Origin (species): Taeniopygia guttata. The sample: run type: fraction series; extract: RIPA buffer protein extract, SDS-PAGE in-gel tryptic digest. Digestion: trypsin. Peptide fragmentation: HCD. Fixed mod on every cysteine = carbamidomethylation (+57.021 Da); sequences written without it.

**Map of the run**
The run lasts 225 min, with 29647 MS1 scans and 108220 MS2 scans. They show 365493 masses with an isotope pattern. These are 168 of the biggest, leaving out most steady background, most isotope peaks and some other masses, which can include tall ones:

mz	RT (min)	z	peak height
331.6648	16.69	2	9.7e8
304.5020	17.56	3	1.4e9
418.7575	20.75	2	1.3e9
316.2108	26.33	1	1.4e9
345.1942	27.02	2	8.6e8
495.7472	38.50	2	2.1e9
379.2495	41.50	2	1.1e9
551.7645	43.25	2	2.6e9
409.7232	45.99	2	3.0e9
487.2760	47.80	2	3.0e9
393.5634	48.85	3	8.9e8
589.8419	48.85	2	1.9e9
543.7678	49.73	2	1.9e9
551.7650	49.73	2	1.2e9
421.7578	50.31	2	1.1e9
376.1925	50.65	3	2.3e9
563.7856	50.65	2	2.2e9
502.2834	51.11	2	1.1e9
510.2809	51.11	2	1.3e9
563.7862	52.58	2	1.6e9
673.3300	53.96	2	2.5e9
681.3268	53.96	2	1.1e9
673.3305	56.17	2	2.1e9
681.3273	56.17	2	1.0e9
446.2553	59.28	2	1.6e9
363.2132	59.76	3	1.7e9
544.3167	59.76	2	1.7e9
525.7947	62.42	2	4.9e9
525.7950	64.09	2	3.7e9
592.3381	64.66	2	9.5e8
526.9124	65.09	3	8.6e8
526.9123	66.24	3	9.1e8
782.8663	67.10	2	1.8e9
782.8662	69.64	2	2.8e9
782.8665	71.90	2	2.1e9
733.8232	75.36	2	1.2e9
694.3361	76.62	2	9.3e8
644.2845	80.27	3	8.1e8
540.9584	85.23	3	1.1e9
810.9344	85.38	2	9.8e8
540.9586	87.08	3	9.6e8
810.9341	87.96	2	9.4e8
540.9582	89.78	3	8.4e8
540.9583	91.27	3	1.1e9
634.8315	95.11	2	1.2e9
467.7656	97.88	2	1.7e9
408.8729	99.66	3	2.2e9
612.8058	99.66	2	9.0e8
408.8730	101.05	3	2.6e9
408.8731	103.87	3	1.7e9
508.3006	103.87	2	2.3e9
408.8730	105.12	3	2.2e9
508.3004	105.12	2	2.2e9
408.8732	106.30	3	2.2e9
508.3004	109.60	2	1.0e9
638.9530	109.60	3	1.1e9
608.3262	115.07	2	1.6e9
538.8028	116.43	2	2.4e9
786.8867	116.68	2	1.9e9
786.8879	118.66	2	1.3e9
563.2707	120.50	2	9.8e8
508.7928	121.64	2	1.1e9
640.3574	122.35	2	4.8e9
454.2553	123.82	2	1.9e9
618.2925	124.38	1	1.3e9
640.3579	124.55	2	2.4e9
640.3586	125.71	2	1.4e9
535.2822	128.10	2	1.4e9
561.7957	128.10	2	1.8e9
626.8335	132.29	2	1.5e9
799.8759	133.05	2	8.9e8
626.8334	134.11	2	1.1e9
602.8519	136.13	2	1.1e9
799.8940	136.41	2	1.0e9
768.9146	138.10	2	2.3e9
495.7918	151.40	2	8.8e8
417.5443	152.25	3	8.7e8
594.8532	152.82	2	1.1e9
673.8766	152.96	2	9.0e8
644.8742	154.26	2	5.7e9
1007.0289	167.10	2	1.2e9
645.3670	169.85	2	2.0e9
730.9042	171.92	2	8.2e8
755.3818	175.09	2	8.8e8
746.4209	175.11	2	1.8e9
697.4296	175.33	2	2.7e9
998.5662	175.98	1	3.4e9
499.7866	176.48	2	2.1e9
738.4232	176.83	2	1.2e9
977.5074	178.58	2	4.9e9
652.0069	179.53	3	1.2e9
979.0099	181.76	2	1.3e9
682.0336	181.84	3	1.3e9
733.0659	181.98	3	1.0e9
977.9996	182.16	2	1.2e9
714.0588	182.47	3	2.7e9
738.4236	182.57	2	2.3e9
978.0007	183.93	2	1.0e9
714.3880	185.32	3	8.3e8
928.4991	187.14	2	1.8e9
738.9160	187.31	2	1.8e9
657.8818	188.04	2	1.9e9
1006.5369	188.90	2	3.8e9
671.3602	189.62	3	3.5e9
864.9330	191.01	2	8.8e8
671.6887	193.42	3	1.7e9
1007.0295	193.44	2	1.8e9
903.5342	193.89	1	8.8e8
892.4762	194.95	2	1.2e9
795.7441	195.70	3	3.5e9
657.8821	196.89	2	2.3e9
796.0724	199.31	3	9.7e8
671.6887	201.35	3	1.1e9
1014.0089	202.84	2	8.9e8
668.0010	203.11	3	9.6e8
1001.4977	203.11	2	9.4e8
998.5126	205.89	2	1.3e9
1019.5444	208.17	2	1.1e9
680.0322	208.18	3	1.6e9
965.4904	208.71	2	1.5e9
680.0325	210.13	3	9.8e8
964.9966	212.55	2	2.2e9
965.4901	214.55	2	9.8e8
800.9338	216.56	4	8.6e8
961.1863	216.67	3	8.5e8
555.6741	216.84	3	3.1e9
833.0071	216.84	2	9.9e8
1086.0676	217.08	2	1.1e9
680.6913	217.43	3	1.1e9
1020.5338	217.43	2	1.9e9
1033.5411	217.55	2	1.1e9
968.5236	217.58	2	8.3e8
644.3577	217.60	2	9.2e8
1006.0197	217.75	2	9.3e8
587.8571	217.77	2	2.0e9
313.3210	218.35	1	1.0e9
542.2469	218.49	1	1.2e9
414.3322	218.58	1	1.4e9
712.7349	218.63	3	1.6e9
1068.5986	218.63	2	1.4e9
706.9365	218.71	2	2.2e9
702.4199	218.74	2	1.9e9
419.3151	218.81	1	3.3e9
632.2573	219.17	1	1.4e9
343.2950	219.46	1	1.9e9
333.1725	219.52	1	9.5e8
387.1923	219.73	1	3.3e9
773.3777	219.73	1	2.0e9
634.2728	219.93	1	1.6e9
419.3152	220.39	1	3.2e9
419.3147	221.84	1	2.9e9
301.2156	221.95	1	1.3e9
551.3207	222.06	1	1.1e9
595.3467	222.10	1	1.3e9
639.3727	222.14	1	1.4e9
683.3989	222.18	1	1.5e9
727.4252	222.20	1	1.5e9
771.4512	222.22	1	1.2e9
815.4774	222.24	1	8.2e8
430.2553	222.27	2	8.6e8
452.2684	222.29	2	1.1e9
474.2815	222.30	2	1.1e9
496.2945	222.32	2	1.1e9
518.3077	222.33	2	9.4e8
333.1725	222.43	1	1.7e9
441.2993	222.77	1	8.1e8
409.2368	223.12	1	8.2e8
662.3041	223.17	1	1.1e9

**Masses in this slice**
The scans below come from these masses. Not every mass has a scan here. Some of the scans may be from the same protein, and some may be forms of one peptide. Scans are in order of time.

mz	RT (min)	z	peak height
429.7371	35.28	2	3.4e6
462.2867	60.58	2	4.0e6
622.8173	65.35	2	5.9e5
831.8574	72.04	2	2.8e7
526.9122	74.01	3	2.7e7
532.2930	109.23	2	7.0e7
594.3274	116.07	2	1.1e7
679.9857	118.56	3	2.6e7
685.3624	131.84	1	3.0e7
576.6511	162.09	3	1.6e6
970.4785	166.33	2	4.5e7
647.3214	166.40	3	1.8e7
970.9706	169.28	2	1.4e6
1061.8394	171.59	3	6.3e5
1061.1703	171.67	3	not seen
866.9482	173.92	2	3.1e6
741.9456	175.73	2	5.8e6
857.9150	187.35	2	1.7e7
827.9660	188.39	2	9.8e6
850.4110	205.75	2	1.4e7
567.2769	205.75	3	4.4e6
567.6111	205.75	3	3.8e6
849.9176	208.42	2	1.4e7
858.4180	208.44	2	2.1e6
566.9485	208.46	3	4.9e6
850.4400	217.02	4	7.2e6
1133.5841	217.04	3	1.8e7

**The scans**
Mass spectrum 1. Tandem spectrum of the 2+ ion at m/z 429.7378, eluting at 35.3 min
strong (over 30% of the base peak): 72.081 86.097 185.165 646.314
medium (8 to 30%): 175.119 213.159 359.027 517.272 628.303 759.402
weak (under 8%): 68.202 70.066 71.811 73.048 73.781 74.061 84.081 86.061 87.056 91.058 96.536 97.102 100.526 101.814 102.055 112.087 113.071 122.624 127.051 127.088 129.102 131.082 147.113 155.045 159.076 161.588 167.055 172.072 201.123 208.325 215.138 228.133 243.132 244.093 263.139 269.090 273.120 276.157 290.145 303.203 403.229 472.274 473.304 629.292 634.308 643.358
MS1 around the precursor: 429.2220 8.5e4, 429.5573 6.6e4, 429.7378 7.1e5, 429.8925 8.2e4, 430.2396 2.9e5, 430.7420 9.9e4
Best match: VIENLDR
Est. probability: 0.99
Alternatives: -
Protein: BRI3 binding protein (BRI3BP, A0A674GRX7)
Assignments:
  72.081 Imm-V
  86.097 Imm-L/I
  87.056 Imm-N
  102.055 Imm-E
  112.087 Imm-R-17
  175.119 y1
  185.165 a2
  213.159 b2
  215.138 int(IE-28)
  228.133 int(NL)
  243.132 int(IE)
  244.093 int(EN)
  273.120 y2-17
  290.145 y2
  403.229 y3
  517.272 y4
  628.303 y5-18
  629.292 y5-17
  646.314 y5
  759.402 y6

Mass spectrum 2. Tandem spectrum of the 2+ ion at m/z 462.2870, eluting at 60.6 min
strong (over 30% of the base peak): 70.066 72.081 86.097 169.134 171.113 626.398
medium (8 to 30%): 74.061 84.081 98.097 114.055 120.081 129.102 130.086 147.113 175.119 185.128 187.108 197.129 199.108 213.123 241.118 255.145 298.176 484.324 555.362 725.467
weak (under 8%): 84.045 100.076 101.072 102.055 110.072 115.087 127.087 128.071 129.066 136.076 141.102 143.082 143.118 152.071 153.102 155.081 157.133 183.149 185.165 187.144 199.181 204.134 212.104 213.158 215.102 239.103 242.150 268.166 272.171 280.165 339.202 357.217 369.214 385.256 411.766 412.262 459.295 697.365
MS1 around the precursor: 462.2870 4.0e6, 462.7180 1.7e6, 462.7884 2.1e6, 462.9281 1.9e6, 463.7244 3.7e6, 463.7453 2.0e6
Best match: TPVAAVLPR
Est. probability: 0.99
Alternatives: -
Protein: bis(5'-adenosyl)-triphosphatase (ENPP4, H0ZSP1)
Assignments:
  70.066 Imm-P
  72.081 Imm-V
  74.061 a1
  86.097 Imm-L/I
  115.087 int(AA-28)
  143.082 int(AA)
  169.134 int(PV-28)
  171.113 a2
  175.119 y1
  185.165 int(VL-28)
  197.129 int(PV)
  199.108 b2
  213.158 int(VL)
  242.150 int(VAA)
  255.145 y2-17
  268.166 int(PVA)
  272.171 y2
  280.165 b3-18
  298.176 b3
  339.202 int(PVAA)
  369.214 b4
  385.256 y3
  411.766 y8^2+
  484.324 y4
  555.362 y5
  626.398 y6
  725.467 y7

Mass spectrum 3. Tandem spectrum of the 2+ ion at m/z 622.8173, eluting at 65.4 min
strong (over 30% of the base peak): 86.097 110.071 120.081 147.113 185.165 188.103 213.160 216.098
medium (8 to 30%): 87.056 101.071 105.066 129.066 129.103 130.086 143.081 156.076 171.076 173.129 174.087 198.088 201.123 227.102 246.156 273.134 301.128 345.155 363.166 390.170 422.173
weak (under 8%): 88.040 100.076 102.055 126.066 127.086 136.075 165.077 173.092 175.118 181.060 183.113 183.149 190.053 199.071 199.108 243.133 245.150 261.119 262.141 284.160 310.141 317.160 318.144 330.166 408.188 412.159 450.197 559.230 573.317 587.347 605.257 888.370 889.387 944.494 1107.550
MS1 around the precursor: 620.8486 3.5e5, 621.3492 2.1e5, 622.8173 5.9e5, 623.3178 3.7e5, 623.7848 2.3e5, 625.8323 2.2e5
Best match: HYEVEILDAR
Est. probability: 0.99
Alternatives: -
Protein: Very-long-chain enoyl-CoA reductase (A0A674HKW2)
Assignments:
  86.097 Imm-L/I
  88.040 Imm-D
  102.055 Imm-E
  110.071 Imm-H
  136.075 Imm-Y
  175.118 y1
  246.156 y2
  273.134 a2
  301.128 b2
  412.159 b3-18
  587.347 y5
  944.494 y8
  1107.550 y9

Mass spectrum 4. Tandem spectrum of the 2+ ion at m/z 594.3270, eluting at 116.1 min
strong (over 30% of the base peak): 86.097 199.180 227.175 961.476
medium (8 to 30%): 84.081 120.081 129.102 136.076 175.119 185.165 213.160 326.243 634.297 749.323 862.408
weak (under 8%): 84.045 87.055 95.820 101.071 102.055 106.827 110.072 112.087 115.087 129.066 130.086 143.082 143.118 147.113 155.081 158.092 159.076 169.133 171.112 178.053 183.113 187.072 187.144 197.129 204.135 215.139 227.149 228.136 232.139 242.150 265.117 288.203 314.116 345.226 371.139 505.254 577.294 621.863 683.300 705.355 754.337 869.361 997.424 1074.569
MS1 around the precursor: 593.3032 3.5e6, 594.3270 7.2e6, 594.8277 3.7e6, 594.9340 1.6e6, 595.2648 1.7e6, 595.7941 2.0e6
Best match: LIVLDECLGR
Est. probability: 0.99
Alternatives: -
Protein: bis(5'-adenosyl)-triphosphatase (ENPP4, H0ZSP1)
Assignments:
  84.045 Imm-E-18
  86.097 Imm-L/I
  102.055 Imm-E
  112.087 Imm-R-17
  143.118 int(LG-28)
  158.092 y1-17
  171.112 int(LG)
  175.119 y1
  185.165 int(IV-28)
  199.180 a2
  213.160 int(IV)
  227.175 b2
  232.139 y2
  326.243 b3
  345.226 y3
  505.254 y4
  634.297 y5
  749.323 y6
  862.408 y7
  961.476 y8
  1074.569 y9

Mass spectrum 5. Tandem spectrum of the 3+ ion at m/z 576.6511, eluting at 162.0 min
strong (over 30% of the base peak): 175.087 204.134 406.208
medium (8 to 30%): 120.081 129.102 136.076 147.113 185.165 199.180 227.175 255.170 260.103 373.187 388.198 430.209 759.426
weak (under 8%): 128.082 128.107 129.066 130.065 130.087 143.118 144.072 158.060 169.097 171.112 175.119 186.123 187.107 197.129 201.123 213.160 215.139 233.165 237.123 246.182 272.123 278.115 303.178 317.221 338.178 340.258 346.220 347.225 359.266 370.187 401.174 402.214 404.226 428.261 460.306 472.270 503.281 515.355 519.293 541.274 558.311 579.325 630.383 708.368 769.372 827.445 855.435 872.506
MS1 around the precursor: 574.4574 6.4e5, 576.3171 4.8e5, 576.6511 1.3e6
Best match: LSHLQEFIEDGVLVK selected as M+1
Est. probability: 0.99
Alternatives: -
Protein: bis(5'-adenosyl)-triphosphatase (ENPP4, H0ZSP1)
Assignments:
  120.081 Imm-F
  129.102 y1-18
  130.087 y1-17
  147.113 y1
  201.123 b2
  246.182 y2
  359.266 y3
  515.355 y5
  579.325 b5
  630.383 y6
  708.368 b6
  759.426 y7
  827.445 a7
  855.435 b7
  872.506 y8

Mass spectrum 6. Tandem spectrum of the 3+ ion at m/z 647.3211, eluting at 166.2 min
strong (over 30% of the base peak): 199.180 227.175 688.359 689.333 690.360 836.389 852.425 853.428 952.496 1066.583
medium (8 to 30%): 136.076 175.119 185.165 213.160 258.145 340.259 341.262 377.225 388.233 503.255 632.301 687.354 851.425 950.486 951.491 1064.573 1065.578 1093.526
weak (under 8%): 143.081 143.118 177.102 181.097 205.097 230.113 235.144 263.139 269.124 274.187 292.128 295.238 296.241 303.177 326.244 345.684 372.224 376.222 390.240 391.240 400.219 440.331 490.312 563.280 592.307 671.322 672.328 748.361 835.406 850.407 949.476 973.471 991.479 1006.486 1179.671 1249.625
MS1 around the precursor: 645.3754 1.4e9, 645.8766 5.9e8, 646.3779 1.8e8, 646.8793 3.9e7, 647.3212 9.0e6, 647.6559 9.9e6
Best match: AASGLYQGVSGLFGEDNVR
Est. probability: 0.99
Alternatives: -
Protein: BRI3 binding protein (BRI3BP, A0A674GRX7)
Assignments:
  136.076 Imm-Y
  143.081 b2
  175.119 y1
  230.113 b3
  258.145 int(SGL)
  269.124 b4-18
  274.187 y2
  372.224 a5
  388.233 y3
  400.219 b5
  503.255 y4
  563.280 b6
  632.301 y5
  748.361 b8
  836.389 y7
  949.476 y8
  973.471 b11-18
  991.479 b11
  1006.486 y9
  1093.526 y10
  1249.625 y12

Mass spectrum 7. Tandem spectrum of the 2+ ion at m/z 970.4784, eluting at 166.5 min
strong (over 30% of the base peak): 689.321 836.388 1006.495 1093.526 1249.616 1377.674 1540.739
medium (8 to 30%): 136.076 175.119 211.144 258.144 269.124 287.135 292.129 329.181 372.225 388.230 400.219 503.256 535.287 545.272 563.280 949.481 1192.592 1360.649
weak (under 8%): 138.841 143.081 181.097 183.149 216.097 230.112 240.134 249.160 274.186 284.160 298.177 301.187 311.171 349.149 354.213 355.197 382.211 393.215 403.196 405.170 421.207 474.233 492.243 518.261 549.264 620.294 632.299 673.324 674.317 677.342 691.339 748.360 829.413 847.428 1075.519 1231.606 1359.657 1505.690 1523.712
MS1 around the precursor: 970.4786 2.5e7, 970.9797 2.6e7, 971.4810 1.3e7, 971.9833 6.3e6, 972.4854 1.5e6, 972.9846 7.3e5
Same neutral mass as scan 6, at another charge and at about the same time. Shared peaks include scan 6's y3, y4, y5, y7, y8, y9, y10 and y12.
Best match: AASGLYQGVSGLFGEDNVR
Est. probability: 0.99
Alternatives: -
Protein: BRI3 binding protein (BRI3BP, A0A674GRX7)
Assignments:
  136.076 Imm-Y
  143.081 b2
  175.119 y1
  216.097 int(ASG)
  230.112 b3
  240.134 int(SGL-18)
  258.144 int(SGL)
  269.124 b4-18
  274.186 y2
  287.135 b4
  292.129 int(YQ)
  329.181 int(ASGL)
  349.149 int(YQG)
  372.225 a5
  382.211 b5-18
  388.230 y3
  400.219 b5
  421.207 int(SGLY)
  503.256 y4
  535.287 a6
  545.272 b6-18
  563.280 b6
  632.299 y5
  673.324 b7-18
  674.317 b7-17
  689.321 y6
  691.339 b7
  748.360 b8
  829.413 b9-18
  836.388 y7
  847.428 b9
  949.481 y8
  1006.495 y9
  1075.519 y10-18
  1093.526 y10
  1192.592 y11
  1231.606 y12-18
  1249.616 y12
  1359.657 y13-18
  1360.649 y13-17
  1377.674 y13
  1523.712 y14-17
  1540.739 y14

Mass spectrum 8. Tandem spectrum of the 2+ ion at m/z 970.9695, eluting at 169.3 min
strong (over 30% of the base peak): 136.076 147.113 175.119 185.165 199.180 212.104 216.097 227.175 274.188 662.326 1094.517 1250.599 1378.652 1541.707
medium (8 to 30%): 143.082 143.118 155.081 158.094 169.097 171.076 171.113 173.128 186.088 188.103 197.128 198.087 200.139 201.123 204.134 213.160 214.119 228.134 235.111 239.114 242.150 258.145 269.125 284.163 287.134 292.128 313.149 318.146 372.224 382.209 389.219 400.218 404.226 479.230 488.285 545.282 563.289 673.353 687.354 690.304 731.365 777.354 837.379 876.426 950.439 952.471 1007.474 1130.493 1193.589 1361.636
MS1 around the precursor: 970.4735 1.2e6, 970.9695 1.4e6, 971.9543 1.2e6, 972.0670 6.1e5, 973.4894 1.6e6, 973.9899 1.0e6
Compared with scan 7, the neutral mass is about 0.98 Da heavier. The peaks in common include that scan's b2, b4, b5, b6, y1 and y2. Shifted by that mass: scan 7's y3 to 389.219, y6 to 690.304, y7 to 837.379, y9 to 1007.474, y10 to 1094.517.
Best match: AASGLYQGVSGLFGEDN(+0.98)VR
Est. probability: 0.99
Alternatives: -
Protein: BRI3 binding protein (BRI3BP, A0A674GRX7)
Assignments:
  136.076 Imm-Y
  143.082 b2
  143.118 int(GL-28)
  158.094 y1-17
  171.113 int(GL)
  175.119 y1
  186.088 int(QG)
  198.087 int(ASG-18)
  212.104 b3-18
  216.097 int(ASG)
  258.145 int(SGL)
  269.125 b4-18
  274.188 y2
  287.134 b4
  292.128 int(YQ)
  372.224 a5
  382.209 b5-18
  389.219 y3
  400.218 b5
  545.282 b6-18
  563.289 b6
  690.304 y6
  837.379 y7
  950.439 y8
  1007.474 y9
  1094.517 y10
  1193.589 y11
  1250.599 y12
  1361.636 y13-17
  1378.652 y13
  1541.707 y14

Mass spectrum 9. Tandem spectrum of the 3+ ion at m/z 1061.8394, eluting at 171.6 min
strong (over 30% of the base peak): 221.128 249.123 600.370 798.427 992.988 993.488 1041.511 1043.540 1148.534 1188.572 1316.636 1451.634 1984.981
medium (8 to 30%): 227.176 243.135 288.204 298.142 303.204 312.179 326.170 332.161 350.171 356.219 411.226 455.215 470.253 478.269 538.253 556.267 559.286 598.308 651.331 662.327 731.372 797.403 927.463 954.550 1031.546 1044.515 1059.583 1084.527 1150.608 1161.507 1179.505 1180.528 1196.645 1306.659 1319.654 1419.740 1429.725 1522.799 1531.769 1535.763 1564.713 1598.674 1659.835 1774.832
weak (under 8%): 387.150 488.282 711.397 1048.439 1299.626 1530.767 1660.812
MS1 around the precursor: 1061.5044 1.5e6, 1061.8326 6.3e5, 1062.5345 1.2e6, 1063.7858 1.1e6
Best match: TFTTNDSDTTIPIDETLQFNESLQSAHR selected as M+2
Est. probability: 0.98
Alternatives: -
Protein: Golgi SNAP receptor complex member 2 (GOSR2, H0YUV3)
Assignments:
  221.128 a2
  249.123 b2
  312.179 y2
  326.170 int(PID)
  332.161 b3-18
  350.171 b3
  455.215 int(PIDE)
  470.253 y4
  556.267 int(PIDET)
  598.308 y5
  711.397 y6
  798.427 y7
  927.463 y8
  992.988 y17^2+
  993.488 y17^2+ isotope
  1041.511 y9
  1179.505 b11-18
  1188.572 y10
  1299.626 y11-17
  1316.636 y11
  1429.725 y12
  1530.767 y13
  1531.769 y13 isotope
  1659.835 y14
  1774.832 y15
  1984.981 y17

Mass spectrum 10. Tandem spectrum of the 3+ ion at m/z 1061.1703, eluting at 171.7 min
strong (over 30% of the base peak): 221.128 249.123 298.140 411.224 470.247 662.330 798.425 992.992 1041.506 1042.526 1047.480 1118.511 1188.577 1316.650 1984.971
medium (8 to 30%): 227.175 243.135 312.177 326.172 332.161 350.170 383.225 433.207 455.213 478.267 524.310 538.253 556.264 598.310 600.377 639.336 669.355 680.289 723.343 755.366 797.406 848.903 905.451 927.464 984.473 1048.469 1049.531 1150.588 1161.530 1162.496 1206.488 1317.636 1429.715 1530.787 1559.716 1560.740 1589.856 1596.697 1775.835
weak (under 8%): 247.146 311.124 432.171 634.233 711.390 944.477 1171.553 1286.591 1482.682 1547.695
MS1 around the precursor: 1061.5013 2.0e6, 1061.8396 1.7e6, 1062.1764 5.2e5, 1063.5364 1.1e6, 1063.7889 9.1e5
Best match: TFTTNDSDTTIPIDETLQFNESLQSAHR
Est. probability: 0.99
Alternatives: -
Protein: Golgi SNAP receptor complex member 2 (GOSR2, H0YUV3)
Assignments:
  221.128 a2
  249.123 b2
  312.177 y2
  326.172 int(PID)
  332.161 b3-18
  350.170 b3
  432.171 int(TTND)
  433.207 b4-18
  455.213 int(PIDE)
  470.247 y4
  556.264 int(PIDET)
  598.310 y5
  680.289 b6
  711.390 y6
  798.425 y7
  927.464 y8
  984.473 y17-17^2+
  992.992 y17^2+
  1041.506 y9
  1049.531 y18^2+
  1150.588 y20^2+
  1171.553 y10-17
  1188.577 y10
  1429.715 y12
  1984.971 y17

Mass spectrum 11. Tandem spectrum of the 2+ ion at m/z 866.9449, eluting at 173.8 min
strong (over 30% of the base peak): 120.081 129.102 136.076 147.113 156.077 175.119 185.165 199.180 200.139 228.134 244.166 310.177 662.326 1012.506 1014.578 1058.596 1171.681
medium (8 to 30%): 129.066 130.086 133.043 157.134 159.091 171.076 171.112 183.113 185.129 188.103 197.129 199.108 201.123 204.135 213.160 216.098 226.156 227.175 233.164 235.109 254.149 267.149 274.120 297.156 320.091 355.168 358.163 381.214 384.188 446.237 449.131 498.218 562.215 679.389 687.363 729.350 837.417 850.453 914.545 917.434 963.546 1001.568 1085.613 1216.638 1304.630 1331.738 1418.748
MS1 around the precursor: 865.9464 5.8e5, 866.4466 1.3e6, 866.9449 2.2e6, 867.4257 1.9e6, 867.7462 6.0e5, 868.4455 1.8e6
Best match: GM(+15.99)DELIGSGTNILAGLR
Est. probability: 0.90
Alternatives: -
Protein: Golgi SNAP receptor complex member 2 (GOSR2, H0YUV3)
Assignments:
  175.119 y1
  320.091 b3
  449.131 b4
  498.218 b5-64
  562.215 b5
  914.545 y9
  1001.568 y10
  1058.596 y11
  1171.681 y12

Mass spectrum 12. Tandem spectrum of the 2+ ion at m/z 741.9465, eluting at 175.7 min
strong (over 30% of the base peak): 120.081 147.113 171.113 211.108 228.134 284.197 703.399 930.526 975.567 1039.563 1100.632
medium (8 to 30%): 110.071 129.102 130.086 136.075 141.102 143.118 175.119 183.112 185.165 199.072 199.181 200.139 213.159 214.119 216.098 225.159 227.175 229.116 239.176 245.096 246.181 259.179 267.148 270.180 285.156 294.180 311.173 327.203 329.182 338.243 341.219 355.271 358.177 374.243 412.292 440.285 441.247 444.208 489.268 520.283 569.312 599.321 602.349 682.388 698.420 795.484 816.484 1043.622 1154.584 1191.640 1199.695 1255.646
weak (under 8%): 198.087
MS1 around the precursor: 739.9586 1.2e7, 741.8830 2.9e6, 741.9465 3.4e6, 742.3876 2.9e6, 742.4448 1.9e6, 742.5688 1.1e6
Best match: LGLVGINLTLDQVK
Est. probability: 0.99
Alternatives: -
Protein: ATP-citrate synthase (ACLY, A0A674GPI4)
Assignments:
  129.102 y1-18
  130.086 y1-17
  143.118 a2
  147.113 y1
  171.113 b2
  246.181 y2
  270.180 int(GLV)
  284.197 b3
  285.156 int(GIN)
  327.203 int(GLVG)
  341.219 int(INL)
  374.243 y3
  412.292 a5
  440.285 b5
  489.268 y4
  602.349 y5
  703.399 y6
  816.484 y7
  930.526 y8
  1043.622 y9
  1100.632 y10
  1199.695 y11
Looks chimeric with: LNTDPM(+15.99)LLQFFK [z=2] - b2 228.134, y2 294.180, b3 329.182, y3 441.247, b4 444.208, y4 569.312, y5 682.388, y8 1039.563, y9 1154.584, y10 1255.646

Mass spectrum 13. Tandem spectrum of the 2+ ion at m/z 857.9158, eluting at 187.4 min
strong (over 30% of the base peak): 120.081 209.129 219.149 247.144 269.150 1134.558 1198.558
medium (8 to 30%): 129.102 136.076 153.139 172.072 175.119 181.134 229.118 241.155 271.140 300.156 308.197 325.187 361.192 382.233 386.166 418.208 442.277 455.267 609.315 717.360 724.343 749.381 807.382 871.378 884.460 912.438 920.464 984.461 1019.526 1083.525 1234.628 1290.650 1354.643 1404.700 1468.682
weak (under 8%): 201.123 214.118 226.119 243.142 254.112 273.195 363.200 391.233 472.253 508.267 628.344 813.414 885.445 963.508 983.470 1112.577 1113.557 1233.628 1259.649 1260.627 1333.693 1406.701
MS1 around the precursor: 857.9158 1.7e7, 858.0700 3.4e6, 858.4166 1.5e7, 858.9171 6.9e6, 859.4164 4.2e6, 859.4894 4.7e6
Best match: FVNGVDVLM(+15.99)DTFWR
Est. probability: 0.99
Alternatives: -
Protein: BRI3 binding protein (BRI3BP, A0A674GRX7)
Assignments:
  120.081 Imm-F
  175.119 y1
  219.149 a2
  247.144 b2
  271.140 int(VNG)
  386.166 int(NGVD)
  418.208 b4
  508.267 y3
  609.315 y4
  724.343 y5
  807.382 y6-64
  871.378 y6
  920.464 y7-64
  984.461 y7
  1019.526 y8-64
  1083.525 y8
  1134.558 y9-64
  1198.558 y9
  1233.628 y10-64
  1290.650 y11-64
  1354.643 b12
  1404.700 y12-64
  1468.682 y12

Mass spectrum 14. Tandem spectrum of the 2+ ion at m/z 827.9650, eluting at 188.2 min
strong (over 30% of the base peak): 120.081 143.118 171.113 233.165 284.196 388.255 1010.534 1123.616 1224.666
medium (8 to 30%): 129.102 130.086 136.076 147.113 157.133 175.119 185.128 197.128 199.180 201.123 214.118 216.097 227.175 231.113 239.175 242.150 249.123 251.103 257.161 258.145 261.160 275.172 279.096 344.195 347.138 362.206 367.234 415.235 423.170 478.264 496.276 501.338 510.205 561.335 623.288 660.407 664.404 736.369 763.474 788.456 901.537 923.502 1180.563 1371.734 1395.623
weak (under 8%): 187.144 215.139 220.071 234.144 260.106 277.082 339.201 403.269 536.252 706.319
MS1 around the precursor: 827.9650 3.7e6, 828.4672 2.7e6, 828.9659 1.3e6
Best match: VALFTLSCVYILQK
Est. probability: 0.99
Alternatives: -
Protein: BRI3 binding protein (BRI3BP, A0A674GRX7)
Assignments:
  120.081 Imm-F
  129.102 y1-18
  130.086 y1-17
  136.076 Imm-Y
  143.118 a2
  147.113 y1
  157.133 int(AL-28)
  171.113 b2
  185.128 int(AL)
  187.144 int(TL-28)
  197.128 int(TL-18)
  199.180 int(IL-28)
  201.123 int(LS)
  215.139 int(TL)
  227.175 int(IL)
  231.113 int(FT-18)
  233.165 int(LF-28)
  242.150 int(LQ)
  249.123 int(FT)
  257.161 y2-18
  258.145 y2-17
  260.106 int(CV)
  261.160 int(LF)
  275.172 y2
  284.196 b3
  344.195 int(LFT-18)
  347.138 int(SCV)
  362.206 int(LFT)
  388.255 y3
  423.170 int(CVY)
  501.338 y4
  510.205 int(SCVY)
  536.252 int(CVYI)
  664.404 y5
  763.474 y6
  923.502 y7
  1010.534 y8
  1123.616 y9
  1224.666 y10
  1371.734 y11

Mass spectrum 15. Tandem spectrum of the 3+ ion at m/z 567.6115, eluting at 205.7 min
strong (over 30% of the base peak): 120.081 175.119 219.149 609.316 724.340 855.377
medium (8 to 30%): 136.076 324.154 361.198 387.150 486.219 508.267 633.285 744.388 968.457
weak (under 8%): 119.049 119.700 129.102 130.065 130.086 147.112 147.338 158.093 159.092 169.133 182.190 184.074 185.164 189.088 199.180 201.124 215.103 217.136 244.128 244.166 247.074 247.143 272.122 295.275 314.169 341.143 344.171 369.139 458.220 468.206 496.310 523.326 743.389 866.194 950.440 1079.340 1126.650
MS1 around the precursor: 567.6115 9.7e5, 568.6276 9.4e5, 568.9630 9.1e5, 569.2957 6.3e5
Best match: FVN(+0.98)GVDVLMDTFWR selected as M+1
Est. probability: 0.90
Alternatives: -
Protein: BRI3 binding protein (BRI3BP, A0A674GRX7)
Assignments:
  120.081 Imm-F
  158.093 y1-17
  159.092 Imm-W
  175.119 y1
  215.103 int(VN(+0.98))
  219.149 a2
  247.074 int(MD)
  247.143 b2
  272.122 int(VN(+0.98)G)
  314.169 int(VDV)
  344.171 y2-17
  361.198 y2
  387.150 int(N(+0.98)GVD)
  508.267 y3
  609.316 y4
  633.285 b6
  724.340 y5
  855.377 y6
  950.440 y7-18
  968.457 y7

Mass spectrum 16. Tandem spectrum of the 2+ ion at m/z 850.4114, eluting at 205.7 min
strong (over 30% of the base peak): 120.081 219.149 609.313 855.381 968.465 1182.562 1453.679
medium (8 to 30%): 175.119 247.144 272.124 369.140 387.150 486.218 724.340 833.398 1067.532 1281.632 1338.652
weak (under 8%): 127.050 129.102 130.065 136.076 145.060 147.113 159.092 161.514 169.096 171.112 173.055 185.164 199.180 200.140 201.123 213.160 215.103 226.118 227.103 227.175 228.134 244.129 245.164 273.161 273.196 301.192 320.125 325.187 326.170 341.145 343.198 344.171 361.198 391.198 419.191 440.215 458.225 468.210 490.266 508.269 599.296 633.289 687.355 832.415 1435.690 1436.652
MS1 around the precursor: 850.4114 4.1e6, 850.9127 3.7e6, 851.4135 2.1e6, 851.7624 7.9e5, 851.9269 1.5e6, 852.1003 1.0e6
Relative to scan 13, this peptide measures about 15.01 Da lighter. Shared peaks include that scan's b2, y1, y3, y4 and y5. Moved by the same mass: scan 13's y12 to 1453.679.
Best match: FVN(+0.98)GVDVLMDTFWR
Est. probability: 0.99
Alternatives: -
Protein: BRI3 binding protein (BRI3BP, A0A674GRX7)
Assignments:
  120.081 Imm-F
  145.060 int(N(+0.98)G-28)
  159.092 Imm-W
  173.055 int(N(+0.98)G)
  175.119 y1
  185.164 int(VL-28)
  213.160 int(VL)
  215.103 int(VN(+0.98))
  219.149 a2
  247.144 b2
  272.124 int(VN(+0.98)G)
  344.171 y2-17
  361.198 y2
  387.150 int(N(+0.98)GVD)
  391.198 a4
  419.191 b4
  508.269 y3
  609.313 y4
  633.289 b6
  724.340 y5
  855.381 y6
  968.465 y7
  1067.532 y8
  1182.562 y9
  1281.632 y10
  1338.652 y11
  1436.652 y12-17
  1453.679 y12

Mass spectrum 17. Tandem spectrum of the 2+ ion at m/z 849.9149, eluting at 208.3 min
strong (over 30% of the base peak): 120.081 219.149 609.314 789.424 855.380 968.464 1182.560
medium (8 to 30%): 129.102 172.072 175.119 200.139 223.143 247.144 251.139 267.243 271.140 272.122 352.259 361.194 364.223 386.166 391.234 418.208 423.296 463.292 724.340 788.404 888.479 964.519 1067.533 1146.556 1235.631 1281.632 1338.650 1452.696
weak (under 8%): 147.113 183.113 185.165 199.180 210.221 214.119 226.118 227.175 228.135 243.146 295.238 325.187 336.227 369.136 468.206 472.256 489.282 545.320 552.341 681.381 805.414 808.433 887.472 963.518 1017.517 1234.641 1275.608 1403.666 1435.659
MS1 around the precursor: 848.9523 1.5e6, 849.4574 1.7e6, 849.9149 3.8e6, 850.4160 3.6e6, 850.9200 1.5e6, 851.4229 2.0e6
Relative to scan 16, the neutral mass is about 0.99 Da lighter. Recurring here: that scan's y1, y4, y5, y6, y7, y8, y9 and y10. Shifted by that mass: scan 16's b4 to 418.208, y12 to 1452.696.
Best match: FVNGVDVLMDTFWR
Est. probability: 0.99
Alternatives: -
Protein: BRI3 binding protein (BRI3BP, A0A674GRX7)
Assignments:
  120.081 Imm-F
  172.072 int(NG)
  175.119 y1
  214.119 int(VN)
  219.149 a2
  247.144 b2
  271.140 int(VNG)
  272.122 int(GVD)
  386.166 int(NGVD)
  418.208 b4
  609.314 y4
  724.340 y5
  855.380 y6
  968.464 y7
  1067.533 y8
  1182.560 y9
  1281.632 y10
  1338.650 b12
  1435.659 y12-17
  1452.696 y12

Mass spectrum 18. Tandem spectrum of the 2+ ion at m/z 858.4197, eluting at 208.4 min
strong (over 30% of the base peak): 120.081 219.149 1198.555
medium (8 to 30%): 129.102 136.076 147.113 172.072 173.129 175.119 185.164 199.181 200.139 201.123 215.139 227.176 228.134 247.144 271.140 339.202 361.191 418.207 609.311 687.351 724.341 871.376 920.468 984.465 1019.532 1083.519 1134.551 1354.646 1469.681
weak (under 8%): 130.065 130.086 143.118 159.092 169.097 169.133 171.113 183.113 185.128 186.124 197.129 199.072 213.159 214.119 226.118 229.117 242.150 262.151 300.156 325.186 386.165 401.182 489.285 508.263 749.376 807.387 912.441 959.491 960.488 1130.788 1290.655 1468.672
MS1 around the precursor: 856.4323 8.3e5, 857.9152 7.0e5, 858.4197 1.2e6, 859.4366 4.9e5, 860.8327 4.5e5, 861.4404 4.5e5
Best match: FVNGVDVLM(+15.99)DTFWR selected as M+1
Est. probability: 0.99
Alternatives: -
Protein: BRI3 binding protein (BRI3BP, A0A674GRX7)
Assignments:
  120.081 Imm-F
  159.092 Imm-W
  172.072 int(NG)
  175.119 y1
  185.164 int(VL-28)
  186.124 int(VN-28)
  213.159 int(VL)
  214.119 int(VN)
  219.149 a2
  247.144 b2
  271.140 int(VNG)
  361.191 b3
  386.165 int(NGVD)
  401.182 b4-17
  418.207 b4
  508.263 y3
  609.311 y4
  724.341 y5
  871.376 y6
  984.465 y7
  1019.532 y8-64
  1083.519 y8
  1134.551 y9-64
  1198.555 y9
  1354.646 b12
  1468.672 y12
  1469.681 y12 isotope

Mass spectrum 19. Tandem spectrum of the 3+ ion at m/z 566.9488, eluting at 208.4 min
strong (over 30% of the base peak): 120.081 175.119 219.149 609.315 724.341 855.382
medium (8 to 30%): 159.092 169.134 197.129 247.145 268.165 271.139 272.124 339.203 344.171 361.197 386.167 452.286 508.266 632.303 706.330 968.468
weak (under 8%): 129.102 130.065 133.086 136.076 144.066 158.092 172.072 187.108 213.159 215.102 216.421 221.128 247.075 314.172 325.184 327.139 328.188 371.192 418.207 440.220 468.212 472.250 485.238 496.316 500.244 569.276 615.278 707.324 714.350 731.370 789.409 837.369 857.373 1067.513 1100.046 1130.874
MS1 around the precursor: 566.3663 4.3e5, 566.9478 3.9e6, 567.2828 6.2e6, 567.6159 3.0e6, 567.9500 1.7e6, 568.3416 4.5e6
Same neutral mass as scan 17, in a different charge state and at about the same time. Shared peaks include scan 17's b2, b4, y1, y4, y5, y6 and y7.
Best match: FVNGVDVLMDTFWR
Est. probability: 0.99
Alternatives: -
Protein: BRI3 binding protein (BRI3BP, A0A674GRX7)
Assignments:
  120.081 Imm-F
  158.092 y1-17
  159.092 Imm-W
  172.072 int(NG)
  175.119 y1
  187.108 int(VD-28)
  213.159 int(VL)
  215.102 int(VD)
  219.149 a2
  247.075 int(MD)
  247.145 b2
  271.139 int(VNG)
  272.124 int(GVD)
  314.172 int(VDV)
  328.188 int(DVL)
  344.171 y2-17
  361.197 y2
  371.192 int(GVDV)
  386.167 int(NGVD)
  418.207 b4
  508.266 y3
  609.315 y4
  615.278 b6-17
  632.303 b6
  706.330 y5-18
  714.350 b7-17
  724.341 y5
  731.370 b7
  837.369 y6-18
  855.382 y6
  968.468 y7

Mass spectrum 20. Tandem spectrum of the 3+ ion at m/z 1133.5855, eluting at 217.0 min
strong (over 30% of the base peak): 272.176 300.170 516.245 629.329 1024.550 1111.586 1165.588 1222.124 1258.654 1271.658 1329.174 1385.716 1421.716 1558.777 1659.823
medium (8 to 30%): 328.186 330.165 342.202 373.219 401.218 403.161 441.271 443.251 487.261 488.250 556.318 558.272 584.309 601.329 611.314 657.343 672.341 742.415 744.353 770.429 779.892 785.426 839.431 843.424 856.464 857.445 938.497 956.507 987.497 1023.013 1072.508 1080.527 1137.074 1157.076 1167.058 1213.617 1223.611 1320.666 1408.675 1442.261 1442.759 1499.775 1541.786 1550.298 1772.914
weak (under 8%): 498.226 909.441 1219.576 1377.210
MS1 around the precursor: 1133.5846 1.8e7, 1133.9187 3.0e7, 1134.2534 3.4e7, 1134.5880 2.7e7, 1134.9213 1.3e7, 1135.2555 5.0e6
Best match: IWTDLLDVLGIDASNLTHYFSPAAIANNPTR
Est. probability: 0.99
Alternatives: -
Protein: BRI3 binding protein (BRI3BP, A0A674GRX7)
Assignments:
  272.176 a2
  300.170 b2
  328.186 int(LDV)
  330.165 int(TDL)
  342.202 int(DLL)
  373.219 y3
  401.218 b3
  403.161 int(WTD)
  441.271 int(LLDV)
  443.251 int(TDLL)
  487.261 y4
  488.250 a4
  516.245 b4
  611.314 b5-18
  629.329 b5
  672.341 y6
  742.415 b6
  779.892 y14^2+
  785.426 y7
  839.431 b7-18
  856.464 y8
  857.445 b7
  938.497 b8-18
  956.507 b8
  987.497 y18^2+
  1023.013 y19^2+
  1024.550 y10
  1080.527 y20^2+
  1111.586 y11
  1137.074 y21^2+
  1157.076 y22-17^2+
  1165.588 y22^2+
  1213.617 y23-17^2+
  1222.124 y23^2+
  1258.654 y12
  1271.658 y24^2+
  1320.666 y25-17^2+
  1329.174 y25^2+
  1377.210 y26-17^2+
  1385.716 y26^2+
  1421.716 y13
  1442.261 y27^2+
  1442.759 y27^2+ isotope
  1499.775 y28^2+
  1541.786 y29-17^2+
  1550.298 y29^2+
  1558.777 y14
  1659.823 y15
  1772.914 y16

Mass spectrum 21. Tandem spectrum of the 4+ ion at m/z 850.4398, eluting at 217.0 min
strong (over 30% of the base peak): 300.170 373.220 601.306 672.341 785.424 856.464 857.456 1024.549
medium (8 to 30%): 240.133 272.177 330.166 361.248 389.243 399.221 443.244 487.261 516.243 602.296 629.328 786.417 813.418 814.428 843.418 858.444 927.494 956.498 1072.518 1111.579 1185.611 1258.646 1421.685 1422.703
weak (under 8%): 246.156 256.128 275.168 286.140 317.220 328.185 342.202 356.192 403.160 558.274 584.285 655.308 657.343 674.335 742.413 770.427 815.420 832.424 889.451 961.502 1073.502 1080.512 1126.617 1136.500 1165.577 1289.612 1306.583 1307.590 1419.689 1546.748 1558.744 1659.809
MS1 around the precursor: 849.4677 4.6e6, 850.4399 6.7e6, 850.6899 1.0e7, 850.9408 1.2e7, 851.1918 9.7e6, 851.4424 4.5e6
The same neutral mass as scan 20, at another charge and at about the same time. Shared peaks include that scan's y7, y8, y10, y11, y12, y15, y20^2+ and y22^2+.
Best match: IWTDLLDVLGIDASNLTHYFSPAAIANNPTR
Est. probability: 0.99
Alternatives: -
Protein: BRI3 binding protein (BRI3BP, A0A674GRX7)
Assignments:
  240.133 int(PAA)
  256.128 int(SPA)
  272.177 a2
  286.140 int(GID)
  300.170 b2
  328.185 int(LDV)
  330.166 int(TDL)
  342.202 int(DLL)
  356.192 y3-17
  373.220 y3
  399.221 int(LGID)
  403.160 int(WTD)
  487.261 y4
  516.243 b4
  584.285 y5-17
  601.306 y5
  629.328 b5
  655.308 y6-17
  672.341 y6
  742.413 b6
  785.424 y7
  856.464 y8
  927.494 y9
  956.498 b8
  1024.549 y10
  1080.512 y20^2+
  1111.579 y11
  1126.617 b10
  1165.577 y22^2+
  1258.646 y12
  1659.809 y15

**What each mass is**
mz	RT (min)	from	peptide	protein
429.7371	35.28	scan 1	VIENLDR	BRI3BP
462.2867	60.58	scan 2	TPVAAVLPR	ENPP4
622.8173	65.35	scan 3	HYEVEILDAR	Very-long-chain enoyl-CoA reductase (A0A674HKW2)
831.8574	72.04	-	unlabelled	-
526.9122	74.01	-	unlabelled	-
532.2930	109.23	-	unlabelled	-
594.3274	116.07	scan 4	LIVLDECLGR	ENPP4
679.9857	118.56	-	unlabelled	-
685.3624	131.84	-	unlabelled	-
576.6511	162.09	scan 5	LSHLQEFIEDGVLVK selected as M+1	ENPP4
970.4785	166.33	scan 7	AASGLYQGVSGLFGEDNVR	BRI3BP
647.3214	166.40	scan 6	AASGLYQGVSGLFGEDNVR	BRI3BP
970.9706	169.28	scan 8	AASGLYQGVSGLFGEDN(+0.98)VR	BRI3BP
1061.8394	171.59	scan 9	TFTTNDSDTTIPIDETLQFNESLQSAHR selected as M+2	GOSR2
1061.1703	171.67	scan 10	TFTTNDSDTTIPIDETLQFNESLQSAHR	GOSR2
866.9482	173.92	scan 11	GM(+15.99)DELIGSGTNILAGLR	GOSR2
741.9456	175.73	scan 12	LGLVGINLTLDQVK	ACLY
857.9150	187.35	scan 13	FVNGVDVLM(+15.99)DTFWR	BRI3BP
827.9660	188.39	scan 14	VALFTLSCVYILQK	BRI3BP
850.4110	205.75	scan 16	FVN(+0.98)GVDVLMDTFWR	BRI3BP
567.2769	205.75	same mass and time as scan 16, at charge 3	FVN(+0.98)GVDVLMDTFWR	BRI3BP
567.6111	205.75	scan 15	FVN(+0.98)GVDVLMDTFWR selected as M+1	BRI3BP
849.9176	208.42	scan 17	FVNGVDVLMDTFWR	BRI3BP
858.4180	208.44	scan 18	FVNGVDVLM(+15.99)DTFWR selected as M+1	BRI3BP
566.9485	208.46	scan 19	FVNGVDVLMDTFWR	BRI3BP
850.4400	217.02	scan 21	IWTDLLDVLGIDASNLTHYFSPAAIANNPTR	BRI3BP
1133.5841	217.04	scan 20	IWTDLLDVLGIDASNLTHYFSPAAIANNPTR	BRI3BP

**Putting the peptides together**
- Scans 1, 6, 7, 8, 13, 14, 15, 16, 17, 18, 19, 20 and 21: 5 peptides of BRI3 binding protein (BRI3BP, A0A674GRX7). These scans cover residues 44-62, 75-119, 158-171 and 229-235 of its 239 residues.
- Scans 2, 4 and 5: 3 peptides of bis(5'-adenosyl)-triphosphatase (ENPP4, H0ZSP1). These scans cover residues 59-73, 261-270 and 279-287 of its 466 residues.
- Scans 9, 10 and 11: 2 peptides of Golgi SNAP receptor complex member 2 (GOSR2, H0YUV3). These scans cover residues 266-310 of its 370 residues.